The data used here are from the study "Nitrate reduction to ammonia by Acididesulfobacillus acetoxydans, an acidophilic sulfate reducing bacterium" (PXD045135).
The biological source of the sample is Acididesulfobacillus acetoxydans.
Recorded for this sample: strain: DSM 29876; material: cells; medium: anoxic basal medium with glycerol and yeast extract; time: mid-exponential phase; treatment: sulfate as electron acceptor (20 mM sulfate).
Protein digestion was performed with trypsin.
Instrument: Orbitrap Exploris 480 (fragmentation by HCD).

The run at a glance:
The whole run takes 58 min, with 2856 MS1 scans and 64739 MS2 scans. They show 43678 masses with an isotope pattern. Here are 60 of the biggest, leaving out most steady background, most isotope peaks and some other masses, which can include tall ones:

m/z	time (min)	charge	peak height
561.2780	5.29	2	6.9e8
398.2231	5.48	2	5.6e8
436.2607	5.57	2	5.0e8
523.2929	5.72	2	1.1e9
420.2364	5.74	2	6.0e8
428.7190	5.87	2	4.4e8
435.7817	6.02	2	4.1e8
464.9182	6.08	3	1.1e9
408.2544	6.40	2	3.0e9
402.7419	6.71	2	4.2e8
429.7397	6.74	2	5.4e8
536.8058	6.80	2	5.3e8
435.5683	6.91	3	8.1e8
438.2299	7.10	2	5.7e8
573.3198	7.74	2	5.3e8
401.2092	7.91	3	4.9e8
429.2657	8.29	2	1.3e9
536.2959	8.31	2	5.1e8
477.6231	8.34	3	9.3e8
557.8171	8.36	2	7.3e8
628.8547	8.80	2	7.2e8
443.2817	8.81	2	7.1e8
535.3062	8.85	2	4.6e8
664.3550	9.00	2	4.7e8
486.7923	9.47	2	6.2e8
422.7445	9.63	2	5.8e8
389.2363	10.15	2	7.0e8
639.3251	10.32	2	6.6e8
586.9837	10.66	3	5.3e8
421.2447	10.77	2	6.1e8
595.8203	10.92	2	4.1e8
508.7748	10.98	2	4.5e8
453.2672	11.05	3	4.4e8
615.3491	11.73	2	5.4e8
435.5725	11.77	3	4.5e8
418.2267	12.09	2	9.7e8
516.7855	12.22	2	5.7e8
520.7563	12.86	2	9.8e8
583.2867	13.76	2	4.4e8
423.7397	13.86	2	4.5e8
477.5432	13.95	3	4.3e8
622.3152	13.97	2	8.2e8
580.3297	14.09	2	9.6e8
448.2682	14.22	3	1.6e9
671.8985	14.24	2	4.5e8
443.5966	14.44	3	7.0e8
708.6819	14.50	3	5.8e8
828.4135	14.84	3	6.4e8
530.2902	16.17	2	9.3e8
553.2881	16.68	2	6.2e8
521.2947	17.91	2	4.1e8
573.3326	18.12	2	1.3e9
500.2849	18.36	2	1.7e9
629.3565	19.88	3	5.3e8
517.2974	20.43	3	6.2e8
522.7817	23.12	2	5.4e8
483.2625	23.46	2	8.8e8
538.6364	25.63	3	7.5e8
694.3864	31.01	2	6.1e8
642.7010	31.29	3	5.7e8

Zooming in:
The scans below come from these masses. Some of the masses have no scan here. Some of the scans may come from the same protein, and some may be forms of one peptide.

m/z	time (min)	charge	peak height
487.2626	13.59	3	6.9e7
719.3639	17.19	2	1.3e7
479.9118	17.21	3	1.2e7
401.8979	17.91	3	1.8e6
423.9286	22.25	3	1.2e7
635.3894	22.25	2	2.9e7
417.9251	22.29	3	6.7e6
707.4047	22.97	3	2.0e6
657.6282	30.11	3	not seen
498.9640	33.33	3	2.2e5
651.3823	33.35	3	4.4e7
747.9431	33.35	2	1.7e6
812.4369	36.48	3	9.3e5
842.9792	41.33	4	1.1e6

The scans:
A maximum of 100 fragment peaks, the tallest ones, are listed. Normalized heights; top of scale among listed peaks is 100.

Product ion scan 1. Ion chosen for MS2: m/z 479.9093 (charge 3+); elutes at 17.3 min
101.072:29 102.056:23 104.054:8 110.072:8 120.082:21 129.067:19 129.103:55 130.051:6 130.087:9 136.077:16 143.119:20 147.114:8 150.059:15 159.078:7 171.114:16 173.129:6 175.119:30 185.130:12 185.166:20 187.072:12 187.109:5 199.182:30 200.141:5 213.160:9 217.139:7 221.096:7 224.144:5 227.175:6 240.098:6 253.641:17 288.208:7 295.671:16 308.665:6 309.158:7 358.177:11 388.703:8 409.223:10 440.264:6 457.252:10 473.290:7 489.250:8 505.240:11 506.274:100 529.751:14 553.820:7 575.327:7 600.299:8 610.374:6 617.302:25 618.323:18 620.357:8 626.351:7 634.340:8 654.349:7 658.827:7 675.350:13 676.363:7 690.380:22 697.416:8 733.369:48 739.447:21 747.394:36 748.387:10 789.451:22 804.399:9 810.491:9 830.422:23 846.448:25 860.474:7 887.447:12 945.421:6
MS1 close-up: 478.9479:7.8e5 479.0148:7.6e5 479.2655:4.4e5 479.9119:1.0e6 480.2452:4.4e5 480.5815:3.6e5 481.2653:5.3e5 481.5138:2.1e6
Peaks accounted for:
y1	175.12
y3	409.22
y4	506.27
y4²⁺	253.64
y5	634.34
b4	358.18
b5	505.24
b6	618.32
b7	675.35
b8	804.40
y4-NH3	489.25
y5-NH3	617.30
y5-NH3²⁺	309.16
imm(Q)	101.07
imm(E)	102.06
imm(F)	120.08
imm(Y)	136.08
Leading candidate: GGKDFLGEQPYAR [0.99]
From: Glycerol-3-phosphate dehydrogenase (DEACI_1302, A0A8S0W7E1)

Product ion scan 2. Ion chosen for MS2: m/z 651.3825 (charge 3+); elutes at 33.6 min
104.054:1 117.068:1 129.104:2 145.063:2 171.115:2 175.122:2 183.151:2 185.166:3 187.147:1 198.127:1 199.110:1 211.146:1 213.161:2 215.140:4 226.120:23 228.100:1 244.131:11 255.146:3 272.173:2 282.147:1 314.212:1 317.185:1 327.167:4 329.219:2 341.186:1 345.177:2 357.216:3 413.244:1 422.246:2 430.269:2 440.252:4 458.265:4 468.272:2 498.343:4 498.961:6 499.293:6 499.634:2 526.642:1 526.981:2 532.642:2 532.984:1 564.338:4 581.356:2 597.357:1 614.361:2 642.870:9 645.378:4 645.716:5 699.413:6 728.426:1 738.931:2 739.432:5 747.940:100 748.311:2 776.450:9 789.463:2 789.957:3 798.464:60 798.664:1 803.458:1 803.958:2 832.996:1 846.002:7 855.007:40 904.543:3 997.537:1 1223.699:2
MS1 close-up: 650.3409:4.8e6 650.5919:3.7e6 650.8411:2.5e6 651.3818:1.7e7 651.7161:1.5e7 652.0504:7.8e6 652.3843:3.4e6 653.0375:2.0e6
Peaks accounted for:
y1	175.12
y2	272.17
y4	498.34
y10²⁺	614.36
y11²⁺	642.87
y12²⁺	699.41
y13²⁺	747.94
y14²⁺	798.46
y15²⁺	855.01
y16²⁺	904.54
b2	145.06
b3	244.13
b4	357.22
b5	458.27
y2-NH3	255.15
y13-H2O²⁺	738.93
y13-NH3²⁺	739.43
y14-H2O²⁺	789.46
y14-NH3²⁺	789.96
y15-H2O²⁺	846.00
b3-H2O	226.12
b5-H2O	440.25
a2	117.07
a4	329.22
a5	430.27
prec-H2O³⁺	645.38
internal LG	171.12
internal PL-CO	183.15
internal VL-CO	185.17
internal LT-CO	187.15
internal TP	199.11
internal PL	211.15
internal VL	213.16
internal LT	215.14
internal VLT	314.21
prec-H2O³⁺ iso1	645.72
Leading candidate: GSVLTPLGTLRETELLPR [0.99]
From: Glycerol-3-phosphate dehydrogenase (DEACI_1302, A0A8S0W7E1)

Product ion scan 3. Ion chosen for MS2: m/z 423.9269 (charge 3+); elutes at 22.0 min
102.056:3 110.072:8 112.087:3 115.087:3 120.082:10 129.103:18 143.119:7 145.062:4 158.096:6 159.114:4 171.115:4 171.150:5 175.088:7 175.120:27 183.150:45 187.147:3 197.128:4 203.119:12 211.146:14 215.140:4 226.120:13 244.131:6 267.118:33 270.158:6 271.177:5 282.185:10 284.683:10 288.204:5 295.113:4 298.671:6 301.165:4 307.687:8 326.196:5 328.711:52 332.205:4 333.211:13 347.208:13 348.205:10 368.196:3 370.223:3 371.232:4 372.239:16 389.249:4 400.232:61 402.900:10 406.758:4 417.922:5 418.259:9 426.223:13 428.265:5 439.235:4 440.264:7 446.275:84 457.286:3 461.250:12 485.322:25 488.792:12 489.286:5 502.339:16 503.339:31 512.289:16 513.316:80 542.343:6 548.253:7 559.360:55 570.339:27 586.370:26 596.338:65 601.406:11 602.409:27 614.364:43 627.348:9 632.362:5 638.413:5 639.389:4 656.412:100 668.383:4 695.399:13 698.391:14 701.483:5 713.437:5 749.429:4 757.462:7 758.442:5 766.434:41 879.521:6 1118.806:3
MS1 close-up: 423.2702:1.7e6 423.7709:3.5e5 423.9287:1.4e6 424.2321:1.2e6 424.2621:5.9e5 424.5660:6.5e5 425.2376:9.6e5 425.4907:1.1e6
Peaks accounted for:
y1	175.12
y2	288.20
y3	389.25
y4	446.28
y5	559.36
y6	656.41
y6²⁺	328.71
y7	757.46
b3	301.17
b4	400.23
b5	513.32
b6	614.36
b6²⁺	307.69
y1-NH3	158.10
y2-NH3	271.18
y4-H2O	428.27
y6-NH3	639.39
y7-H2O²⁺	370.22
b7-H2O²⁺	347.21
a4	372.24
a5	485.32
a6	586.37
prec-H2O³⁺	417.92
prec-NH3³⁺	418.26
internal LG-CO	143.12
internal GS	145.06
internal LG	171.12
internal PL-CO	183.15
internal LT-CO	187.15
internal LT-H2O	197.13
internal PL	211.15
internal LT	215.14
internal GSV-H2O	226.12
internal GSV	244.13
imm(R-NH3)	112.09
Leading candidate: RGSVLTPLGTLR [0.99]
From: Glycerol-3-phosphate dehydrogenase (DEACI_1302, A0A8S0W7E1)
Probable second peptide in the scan: M(ox)FPIAVGLNHR/3 at m/z 424.23, with b2 295.11, y3 426.22, y6 695.40, y7 766.43, y8 879.52

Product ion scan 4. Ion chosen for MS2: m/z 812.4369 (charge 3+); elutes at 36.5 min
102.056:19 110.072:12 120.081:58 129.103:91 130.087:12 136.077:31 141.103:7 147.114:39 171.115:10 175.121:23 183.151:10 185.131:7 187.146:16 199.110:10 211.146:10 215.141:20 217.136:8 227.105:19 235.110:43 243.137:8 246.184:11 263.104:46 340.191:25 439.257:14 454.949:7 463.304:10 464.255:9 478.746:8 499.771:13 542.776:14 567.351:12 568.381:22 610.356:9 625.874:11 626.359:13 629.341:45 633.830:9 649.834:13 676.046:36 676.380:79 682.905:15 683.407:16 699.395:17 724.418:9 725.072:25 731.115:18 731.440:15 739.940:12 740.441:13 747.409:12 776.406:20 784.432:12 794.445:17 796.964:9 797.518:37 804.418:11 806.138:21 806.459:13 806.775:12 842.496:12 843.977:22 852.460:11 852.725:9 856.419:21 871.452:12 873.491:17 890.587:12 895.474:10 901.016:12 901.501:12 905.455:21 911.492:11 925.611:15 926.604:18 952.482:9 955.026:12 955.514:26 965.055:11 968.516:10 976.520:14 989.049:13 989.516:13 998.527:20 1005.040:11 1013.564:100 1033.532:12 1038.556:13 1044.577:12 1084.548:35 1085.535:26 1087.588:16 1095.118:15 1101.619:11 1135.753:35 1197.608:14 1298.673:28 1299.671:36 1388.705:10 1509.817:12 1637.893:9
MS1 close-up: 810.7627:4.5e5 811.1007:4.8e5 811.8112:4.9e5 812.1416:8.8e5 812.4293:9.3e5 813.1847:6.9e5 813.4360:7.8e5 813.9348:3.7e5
Peaks accounted for:
y1	175.12
y6	629.34
y7	776.41
y8	905.46
y9	1033.53
y14²⁺	794.45
y15²⁺	843.98
y17²⁺	965.06
y18²⁺	1013.56
y18³⁺	676.05
y19³⁺	725.07
b2	263.10
b8	976.52
y18-NH3²⁺	1005.04
b15-NH3²⁺	895.47
a2	235.11
internal PEI	340.19
internal PEIV	439.26
internal PEIVK	567.35
imm(E)	102.06
imm(F)	120.08
y18³⁺ iso1	676.38
Leading candidate: DFFPEIVKANLQKEFPSGNVR [0.99]
From: Glycerol-3-phosphate dehydrogenase (DEACI_1302, A0A8S0W7E1)
Probable second peptide in the scan: AGDLRVEDVELTPLKPLEVLVK/3 at m/z 811.80, with y1 147.11, y2 246.18, y7 797.52, b8 856.42, y8 925.61, y10 1135.75, b12 1298.67

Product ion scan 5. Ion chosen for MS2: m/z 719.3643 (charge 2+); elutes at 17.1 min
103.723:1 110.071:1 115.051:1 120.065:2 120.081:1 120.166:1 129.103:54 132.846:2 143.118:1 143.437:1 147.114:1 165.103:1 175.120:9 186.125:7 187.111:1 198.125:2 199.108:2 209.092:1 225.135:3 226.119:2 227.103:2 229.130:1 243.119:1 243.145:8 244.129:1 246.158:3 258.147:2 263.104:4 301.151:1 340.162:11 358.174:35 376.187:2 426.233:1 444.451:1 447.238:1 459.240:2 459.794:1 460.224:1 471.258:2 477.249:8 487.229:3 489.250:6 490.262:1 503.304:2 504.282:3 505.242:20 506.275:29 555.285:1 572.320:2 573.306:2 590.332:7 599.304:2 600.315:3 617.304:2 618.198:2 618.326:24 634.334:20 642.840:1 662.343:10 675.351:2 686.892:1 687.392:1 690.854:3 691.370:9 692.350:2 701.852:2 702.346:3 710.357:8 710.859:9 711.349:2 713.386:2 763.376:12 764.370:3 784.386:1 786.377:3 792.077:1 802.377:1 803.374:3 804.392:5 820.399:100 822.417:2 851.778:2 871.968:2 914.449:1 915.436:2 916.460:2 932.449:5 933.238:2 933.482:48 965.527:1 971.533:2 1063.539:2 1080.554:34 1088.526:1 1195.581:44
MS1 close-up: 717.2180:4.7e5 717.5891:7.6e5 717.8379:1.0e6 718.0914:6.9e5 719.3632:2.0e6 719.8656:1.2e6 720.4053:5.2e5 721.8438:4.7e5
The same neutral mass as scan 1, at another charge and at about the same time. Recurring here: that scan's b4, b5, b6, b7, b8, y1, y4 and y5.
Peaks accounted for:
y1	175.12
y2	246.16
y4	506.28
y5	634.33
y6	763.38
y7	820.40
y8	933.48
y9	1080.55
y10	1195.58
y11²⁺	662.34
y12²⁺	690.85
b2	115.05
b3	243.15
b4	358.17
b5	505.24
b6	618.33
b7	675.35
b8	804.39
b9	932.45
y2-NH3	229.13
y4-NH3	489.25
y5-NH3	617.30
y7-NH3	803.37
y8-NH3	916.46
b3-H2O	225.14
b3-NH3	226.12
b4-H2O	340.16
b5-H2O	487.23
b6-H2O	600.32
b6-NH3²⁺	301.15
b8-H2O	786.38
b9-H2O	914.45
b9-NH3	915.44
a5	477.25
a6	590.33
prec-H2O²⁺	710.36
internal GK	186.13
internal KD	244.13
internal DF	263.10
internal DFL	376.19
internal QPYA	460.22
internal KDFL	504.28
imm(F)	120.08
prec-H2O²⁺ iso1	710.86
Leading candidate: GGKDFLGEQPYAR [0.99]
From: Glycerol-3-phosphate dehydrogenase (DEACI_1302, A0A8S0W7E1)

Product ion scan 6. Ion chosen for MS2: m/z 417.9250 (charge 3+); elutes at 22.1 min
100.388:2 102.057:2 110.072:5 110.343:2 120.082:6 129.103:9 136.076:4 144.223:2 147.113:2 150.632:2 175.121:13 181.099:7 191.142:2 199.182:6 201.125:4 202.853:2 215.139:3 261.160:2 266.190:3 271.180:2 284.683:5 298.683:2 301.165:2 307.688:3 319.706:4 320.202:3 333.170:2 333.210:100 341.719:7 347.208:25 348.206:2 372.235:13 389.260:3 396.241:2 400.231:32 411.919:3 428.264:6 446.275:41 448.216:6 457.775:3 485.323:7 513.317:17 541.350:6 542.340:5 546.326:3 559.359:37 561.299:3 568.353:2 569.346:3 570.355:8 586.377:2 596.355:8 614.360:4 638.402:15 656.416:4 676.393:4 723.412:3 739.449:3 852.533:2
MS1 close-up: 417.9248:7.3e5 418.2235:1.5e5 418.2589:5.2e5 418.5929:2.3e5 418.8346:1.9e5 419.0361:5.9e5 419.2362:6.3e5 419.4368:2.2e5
Peaks accounted for: none made
Leading candidate: no reliable match

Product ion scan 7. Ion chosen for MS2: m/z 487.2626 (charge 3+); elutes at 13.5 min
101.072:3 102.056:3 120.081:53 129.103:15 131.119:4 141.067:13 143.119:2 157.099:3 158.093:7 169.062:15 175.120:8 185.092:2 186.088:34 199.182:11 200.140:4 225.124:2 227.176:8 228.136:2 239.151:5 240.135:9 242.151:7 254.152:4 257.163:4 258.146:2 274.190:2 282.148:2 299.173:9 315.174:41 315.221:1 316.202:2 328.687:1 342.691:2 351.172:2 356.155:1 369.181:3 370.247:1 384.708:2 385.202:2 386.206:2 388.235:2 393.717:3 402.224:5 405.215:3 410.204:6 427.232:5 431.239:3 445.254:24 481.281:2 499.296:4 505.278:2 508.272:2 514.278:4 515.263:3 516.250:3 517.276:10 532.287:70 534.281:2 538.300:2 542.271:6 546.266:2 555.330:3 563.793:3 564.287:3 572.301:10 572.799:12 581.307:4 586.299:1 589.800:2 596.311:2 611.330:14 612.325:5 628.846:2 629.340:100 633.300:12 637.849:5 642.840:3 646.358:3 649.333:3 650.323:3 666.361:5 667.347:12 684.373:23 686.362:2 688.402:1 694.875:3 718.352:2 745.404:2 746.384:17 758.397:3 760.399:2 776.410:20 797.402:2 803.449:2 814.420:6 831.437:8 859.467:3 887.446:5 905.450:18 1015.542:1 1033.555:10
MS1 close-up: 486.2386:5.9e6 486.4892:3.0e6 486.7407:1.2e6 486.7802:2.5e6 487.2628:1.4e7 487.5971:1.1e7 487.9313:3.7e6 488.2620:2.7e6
Compared with scan 4, the neutral mass is about 975.52 Da lighter. The peaks in common include that scan's y1, y6, y7, y8 and y9.
Peaks accounted for:
y1	175.12
y2	274.19
y3	388.24
y4	445.25
y5	532.29
y6	629.34
y6²⁺	315.17
y7	776.41
y8	905.45
y9	1033.56
y9²⁺	517.28
y10²⁺	581.31
y11²⁺	637.85
y12²⁺	694.88
b2	186.09
b3	299.17
b4	427.23
b5	555.33
b6	684.37
b6²⁺	342.69
b7	831.44
b9²⁺	508.27
y2-NH3	257.16
y5-H2O	514.28
y5-NH3	515.26
y6-H2O	611.33
y7-H2O	758.40
y8-H2O	887.45
y9-H2O	1015.54
y10-H2O²⁺	572.30
y10-NH3²⁺	572.80
y11-H2O²⁺	628.85
y12-NH3²⁺	686.36
b2-NH3	169.06
b3-NH3	282.15
b4-NH3	410.20
b5-NH3	538.30
b6-H2O	666.36
b6-NH3	667.35
b7-NH3	814.42
a2	158.09
a7	803.45
internal PS-CO	157.10
internal PS	185.09
internal NL-CO	200.14
internal NL	228.14
internal KE-H2O	240.14
internal LQ	242.15
internal KE	258.15
internal LQK	370.25
internal QKE	386.21
internal KEF	405.22
imm(Q)	101.07
imm(E)	102.06
imm(F)	120.08
Leading candidate: ANLQKEFPSGNVR [0.99]
From: Glycerol-3-phosphate dehydrogenase (DEACI_1302, A0A8S0W7E1)
Probable second peptide in the scan: ILISDQAGR/2 at m/z 486.78, with b2 227.18, y4 431.24, y5 546.27, y6 633.30, y7 746.38, y8 859.47

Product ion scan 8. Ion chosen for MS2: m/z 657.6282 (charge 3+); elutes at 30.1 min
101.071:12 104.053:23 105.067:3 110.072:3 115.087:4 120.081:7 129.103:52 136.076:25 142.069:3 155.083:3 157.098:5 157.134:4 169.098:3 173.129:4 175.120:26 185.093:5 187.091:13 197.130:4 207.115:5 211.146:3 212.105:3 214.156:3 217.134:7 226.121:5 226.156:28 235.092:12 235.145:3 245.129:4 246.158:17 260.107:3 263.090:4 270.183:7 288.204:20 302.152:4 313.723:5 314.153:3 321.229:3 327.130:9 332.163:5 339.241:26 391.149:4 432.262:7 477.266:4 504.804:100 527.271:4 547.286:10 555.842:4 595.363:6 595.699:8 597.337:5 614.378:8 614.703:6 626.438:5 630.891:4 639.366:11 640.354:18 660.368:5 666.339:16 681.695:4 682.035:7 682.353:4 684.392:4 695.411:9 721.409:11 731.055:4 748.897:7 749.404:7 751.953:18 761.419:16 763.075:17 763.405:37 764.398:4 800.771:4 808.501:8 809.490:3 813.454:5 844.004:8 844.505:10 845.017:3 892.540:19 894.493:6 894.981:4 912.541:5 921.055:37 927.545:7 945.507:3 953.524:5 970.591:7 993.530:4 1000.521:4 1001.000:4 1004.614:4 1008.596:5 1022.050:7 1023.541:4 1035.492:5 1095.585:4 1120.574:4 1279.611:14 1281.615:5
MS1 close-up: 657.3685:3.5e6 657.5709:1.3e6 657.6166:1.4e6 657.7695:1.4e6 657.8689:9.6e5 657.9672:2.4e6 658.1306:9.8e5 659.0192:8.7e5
Peaks accounted for: none made
Leading candidate: unknown

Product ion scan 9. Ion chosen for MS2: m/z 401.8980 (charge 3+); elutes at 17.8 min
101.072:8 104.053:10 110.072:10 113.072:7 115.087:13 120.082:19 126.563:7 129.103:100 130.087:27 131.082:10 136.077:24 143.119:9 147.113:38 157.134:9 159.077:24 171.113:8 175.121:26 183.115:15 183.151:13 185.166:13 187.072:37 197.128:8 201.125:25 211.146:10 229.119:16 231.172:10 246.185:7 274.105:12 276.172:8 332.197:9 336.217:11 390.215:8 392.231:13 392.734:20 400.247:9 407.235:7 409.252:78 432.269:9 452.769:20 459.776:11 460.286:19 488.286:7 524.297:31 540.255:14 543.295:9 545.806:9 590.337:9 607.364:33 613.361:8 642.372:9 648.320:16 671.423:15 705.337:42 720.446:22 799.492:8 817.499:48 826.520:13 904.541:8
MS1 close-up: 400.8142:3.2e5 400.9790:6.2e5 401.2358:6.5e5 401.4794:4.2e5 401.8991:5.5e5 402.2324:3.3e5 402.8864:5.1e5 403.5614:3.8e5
Peaks accounted for:
y1	147.11
y2²⁺	131.08
y3	332.20
y4	460.29
y5	607.36
y6	720.45
y7	817.50
y7²⁺	409.25
y8	904.54
y8²⁺	452.77
y9²⁺	488.29
y10²⁺	545.81
b2	229.12
y1-H2O	129.10
y1-NH3	130.09
y5-NH3	590.34
a2	201.13
internal DAS	274.11
imm(F)	120.08
Leading candidate: LDASPLFKANK [0.99]
From: Glycerol-3-phosphate dehydrogenase (DEACI_1302, A0A8S0W7E1)

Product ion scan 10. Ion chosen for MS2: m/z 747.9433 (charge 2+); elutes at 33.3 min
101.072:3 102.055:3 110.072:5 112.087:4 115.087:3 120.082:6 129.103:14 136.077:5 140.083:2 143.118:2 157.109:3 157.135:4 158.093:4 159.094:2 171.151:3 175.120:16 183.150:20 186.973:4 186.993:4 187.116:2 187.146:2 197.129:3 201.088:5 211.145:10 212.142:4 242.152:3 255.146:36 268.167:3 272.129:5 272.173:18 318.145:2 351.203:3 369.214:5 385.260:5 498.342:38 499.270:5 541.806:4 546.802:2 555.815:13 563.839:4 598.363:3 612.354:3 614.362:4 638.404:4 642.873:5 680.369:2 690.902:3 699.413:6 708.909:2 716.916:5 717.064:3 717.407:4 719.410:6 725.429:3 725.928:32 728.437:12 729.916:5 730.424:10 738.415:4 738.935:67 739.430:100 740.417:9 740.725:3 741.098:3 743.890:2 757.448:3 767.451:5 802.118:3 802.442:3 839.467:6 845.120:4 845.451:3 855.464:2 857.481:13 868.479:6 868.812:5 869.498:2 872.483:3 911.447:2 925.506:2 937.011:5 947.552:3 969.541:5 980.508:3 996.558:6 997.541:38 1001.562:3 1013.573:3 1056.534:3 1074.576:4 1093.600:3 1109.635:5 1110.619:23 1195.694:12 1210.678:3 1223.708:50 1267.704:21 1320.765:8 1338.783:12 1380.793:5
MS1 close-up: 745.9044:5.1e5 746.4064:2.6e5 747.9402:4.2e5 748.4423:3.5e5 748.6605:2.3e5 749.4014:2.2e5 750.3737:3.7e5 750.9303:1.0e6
Relative to scan 2, the neutral mass is about 457.25 Da lighter. The two peak together, so the shorter may have broken off the longer in the ion source. Shared peaks include that scan's y1, y2, y4, y10²⁺, y11²⁺ and y12²⁺.
Peaks accounted for:
y1	175.12
y2	272.17
y3	385.26
y4	498.34
y6	728.44
y7	857.48
y8	1013.57
y9²⁺	563.84
y10²⁺	614.36
y11²⁺	642.87
y12²⁺	699.41
b2	211.15
b3	268.17
b4	369.21
b6	638.40
b7	767.45
b8	868.48
b9	997.54
b9²⁺	499.27
b10	1110.62
b10²⁺	555.82
b11	1223.71
b11²⁺	612.35
b12	1320.77
y1-H2O	157.11
y1-NH3	158.09
y2-NH3	255.15
y7-H2O	839.47
y8-NH3	996.56
y9-NH3	1109.64
y10-NH3	1210.68
y11-NH3	1267.70
y12-NH3	1380.79
y12-NH3²⁺	690.90
b4-H2O	351.20
b9-NH3	980.51
b10-NH3	1093.60
b10-H2O²⁺	546.80
a2	183.15
a9	969.54
prec-H2O²⁺	738.94
prec-NH3²⁺	739.43
imm(E)	102.06
imm(R-NH3)	112.09
Leading candidate: PLGTLRETELLPR [0.99]
From: Glycerol-3-phosphate dehydrogenase (DEACI_1302, A0A8S0W7E1)

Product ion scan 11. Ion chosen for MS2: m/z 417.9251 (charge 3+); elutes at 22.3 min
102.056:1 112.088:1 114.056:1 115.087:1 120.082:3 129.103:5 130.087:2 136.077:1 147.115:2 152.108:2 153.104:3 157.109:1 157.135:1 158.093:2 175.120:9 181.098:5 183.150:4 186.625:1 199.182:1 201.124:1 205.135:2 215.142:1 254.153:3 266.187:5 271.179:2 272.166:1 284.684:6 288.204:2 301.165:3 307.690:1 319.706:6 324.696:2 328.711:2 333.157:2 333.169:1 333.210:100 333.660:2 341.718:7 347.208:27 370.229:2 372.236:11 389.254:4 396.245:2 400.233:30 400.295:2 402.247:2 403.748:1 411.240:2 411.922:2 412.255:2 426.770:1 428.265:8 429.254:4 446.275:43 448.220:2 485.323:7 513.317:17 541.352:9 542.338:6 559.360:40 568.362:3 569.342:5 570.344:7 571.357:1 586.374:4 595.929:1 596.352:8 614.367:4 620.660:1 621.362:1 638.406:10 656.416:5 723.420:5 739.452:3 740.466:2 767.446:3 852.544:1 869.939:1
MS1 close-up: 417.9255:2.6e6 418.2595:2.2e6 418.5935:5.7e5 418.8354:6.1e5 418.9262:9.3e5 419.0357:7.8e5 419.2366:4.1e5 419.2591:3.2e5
Against scan 3, this peptide measures about 18.01 Da lighter. The peaks in common include scan 3's b5, y1, y2, y3, y4, y5, y6 and y6²⁺. Moved by the same mass: scan 3's b6 to 596.35, y7 to 739.45.
Peaks accounted for:
y1	175.12
y2	288.20
y3	389.25
y4	446.28
y5	559.36
y6	656.42
y6²⁺	328.71
y7	739.45
y7²⁺	370.23
y8	852.54
y8²⁺	426.77
b3	301.17
b4	400.23
b5	513.32
b6	596.35
b7²⁺	347.21
b8²⁺	403.75
y1-H2O	157.11
y1-NH3	158.09
y2-NH3	271.18
y4-H2O	428.27
y4-NH3	429.25
y5-H2O	541.35
y5-NH3	542.34
y6-H2O	638.41
y6-H2O²⁺	319.71
a4	372.24
a5	485.32
a6	568.36
prec-H2O³⁺	411.92
prec-NH3³⁺	412.26
internal T(-h2o)P-CO	153.10
internal T(-h2o)P	181.10
internal TL	215.14
imm(R-NH3)	112.09
Leading candidate: RGSVLT(-h2o)PLGTLR [0.60]; alternatively something unlisted [0.40]
From: Glycerol-3-phosphate dehydrogenase (DEACI_1302, A0A8S0W7E1), if the peptide is right

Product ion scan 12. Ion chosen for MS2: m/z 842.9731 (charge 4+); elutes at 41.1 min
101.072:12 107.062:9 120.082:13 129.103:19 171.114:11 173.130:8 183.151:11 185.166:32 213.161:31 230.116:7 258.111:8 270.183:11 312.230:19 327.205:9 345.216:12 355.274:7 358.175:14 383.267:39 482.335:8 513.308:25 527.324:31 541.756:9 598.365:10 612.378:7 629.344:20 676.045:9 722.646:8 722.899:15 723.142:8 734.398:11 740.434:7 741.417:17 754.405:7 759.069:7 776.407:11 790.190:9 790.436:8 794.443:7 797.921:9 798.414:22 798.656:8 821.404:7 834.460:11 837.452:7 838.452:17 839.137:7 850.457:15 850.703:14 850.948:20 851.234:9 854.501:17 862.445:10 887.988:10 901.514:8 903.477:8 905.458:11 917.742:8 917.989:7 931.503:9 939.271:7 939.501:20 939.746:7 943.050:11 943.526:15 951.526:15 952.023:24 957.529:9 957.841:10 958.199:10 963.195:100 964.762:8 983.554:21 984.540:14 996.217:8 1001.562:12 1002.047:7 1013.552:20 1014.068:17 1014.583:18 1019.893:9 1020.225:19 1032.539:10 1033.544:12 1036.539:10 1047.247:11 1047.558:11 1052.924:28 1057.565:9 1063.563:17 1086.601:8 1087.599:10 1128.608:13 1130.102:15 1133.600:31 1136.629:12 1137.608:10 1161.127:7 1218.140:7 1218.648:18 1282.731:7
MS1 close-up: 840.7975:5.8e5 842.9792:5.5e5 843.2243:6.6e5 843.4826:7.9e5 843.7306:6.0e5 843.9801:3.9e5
Relative to scan 4, this peptide measures about 933.57 Da heavier. The peaks in common include scan 4's y6, y7, y8, y9, y14²⁺, y18²⁺ and y18³⁺.
Peaks accounted for:
y6	629.34
y7	776.41
y8	905.46
y9	1033.54
y14²⁺	794.44
y18²⁺	1013.55
y18³⁺	676.05
y21²⁺	1218.14
y26³⁺	963.20
y27³⁺	996.22
y28³⁺	1019.89
y29³⁺	1052.92
b2	213.16
b3	312.23
b4	383.27
b5	482.34
a2	185.17
a4	355.27
internal VVA	270.18
internal SGNV	358.18
imm(Q)	101.07
imm(F)	120.08
y28³⁺ iso1	1020.23
y21²⁺ iso1	1218.65
Leading candidate: IVVAVPGGLKDFFPEIVKANLQKEFPSGNVR [0.90]
From: Glycerol-3-phosphate dehydrogenase (DEACI_1302, A0A8S0W7E1)

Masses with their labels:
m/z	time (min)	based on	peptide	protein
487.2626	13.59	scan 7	ANLQKEFPSGNVR	Glycerol-3-phosphate dehydrogenase (A0A8S0W7E1)
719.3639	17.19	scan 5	GGKDFLGEQPYAR	Glycerol-3-phosphate dehydrogenase (A0A8S0W7E1)
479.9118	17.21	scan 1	GGKDFLGEQPYAR	Glycerol-3-phosphate dehydrogenase (A0A8S0W7E1)
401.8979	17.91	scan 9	LDASPLFKANK	Glycerol-3-phosphate dehydrogenase (A0A8S0W7E1)
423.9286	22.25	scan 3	RGSVLTPLGTLR	Glycerol-3-phosphate dehydrogenase (A0A8S0W7E1)
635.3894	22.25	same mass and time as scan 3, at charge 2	RGSVLTPLGTLR	Glycerol-3-phosphate dehydrogenase (A0A8S0W7E1)
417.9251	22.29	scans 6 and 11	RGSVLT(-h2o)PLGTLR (uncertain)	Glycerol-3-phosphate dehydrogenase (A0A8S0W7E1), if the peptide is right
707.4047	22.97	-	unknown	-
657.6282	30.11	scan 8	unknown	-
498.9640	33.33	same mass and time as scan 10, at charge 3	PLGTLRETELLPR	Glycerol-3-phosphate dehydrogenase (A0A8S0W7E1)
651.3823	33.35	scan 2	GSVLTPLGTLRETELLPR	Glycerol-3-phosphate dehydrogenase (A0A8S0W7E1)
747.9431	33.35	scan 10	PLGTLRETELLPR	Glycerol-3-phosphate dehydrogenase (A0A8S0W7E1)
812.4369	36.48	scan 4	DFFPEIVKANLQKEFPSGNVR	Glycerol-3-phosphate dehydrogenase (A0A8S0W7E1)
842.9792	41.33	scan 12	IVVAVPGGLKDFFPEIVKANLQKEFPSGNVR	Glycerol-3-phosphate dehydrogenase (A0A8S0W7E1)

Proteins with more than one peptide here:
- Scans 1, 2, 3, 4, 5, 7, 9, 10 and 12: 8 peptides of Glycerol-3-phosphate dehydrogenase (DEACI_1302, A0A8S0W7E1). These scans cover residues 88-106, 108-149 and 326-338 of its 395 residues. Scan 11 may belong here too.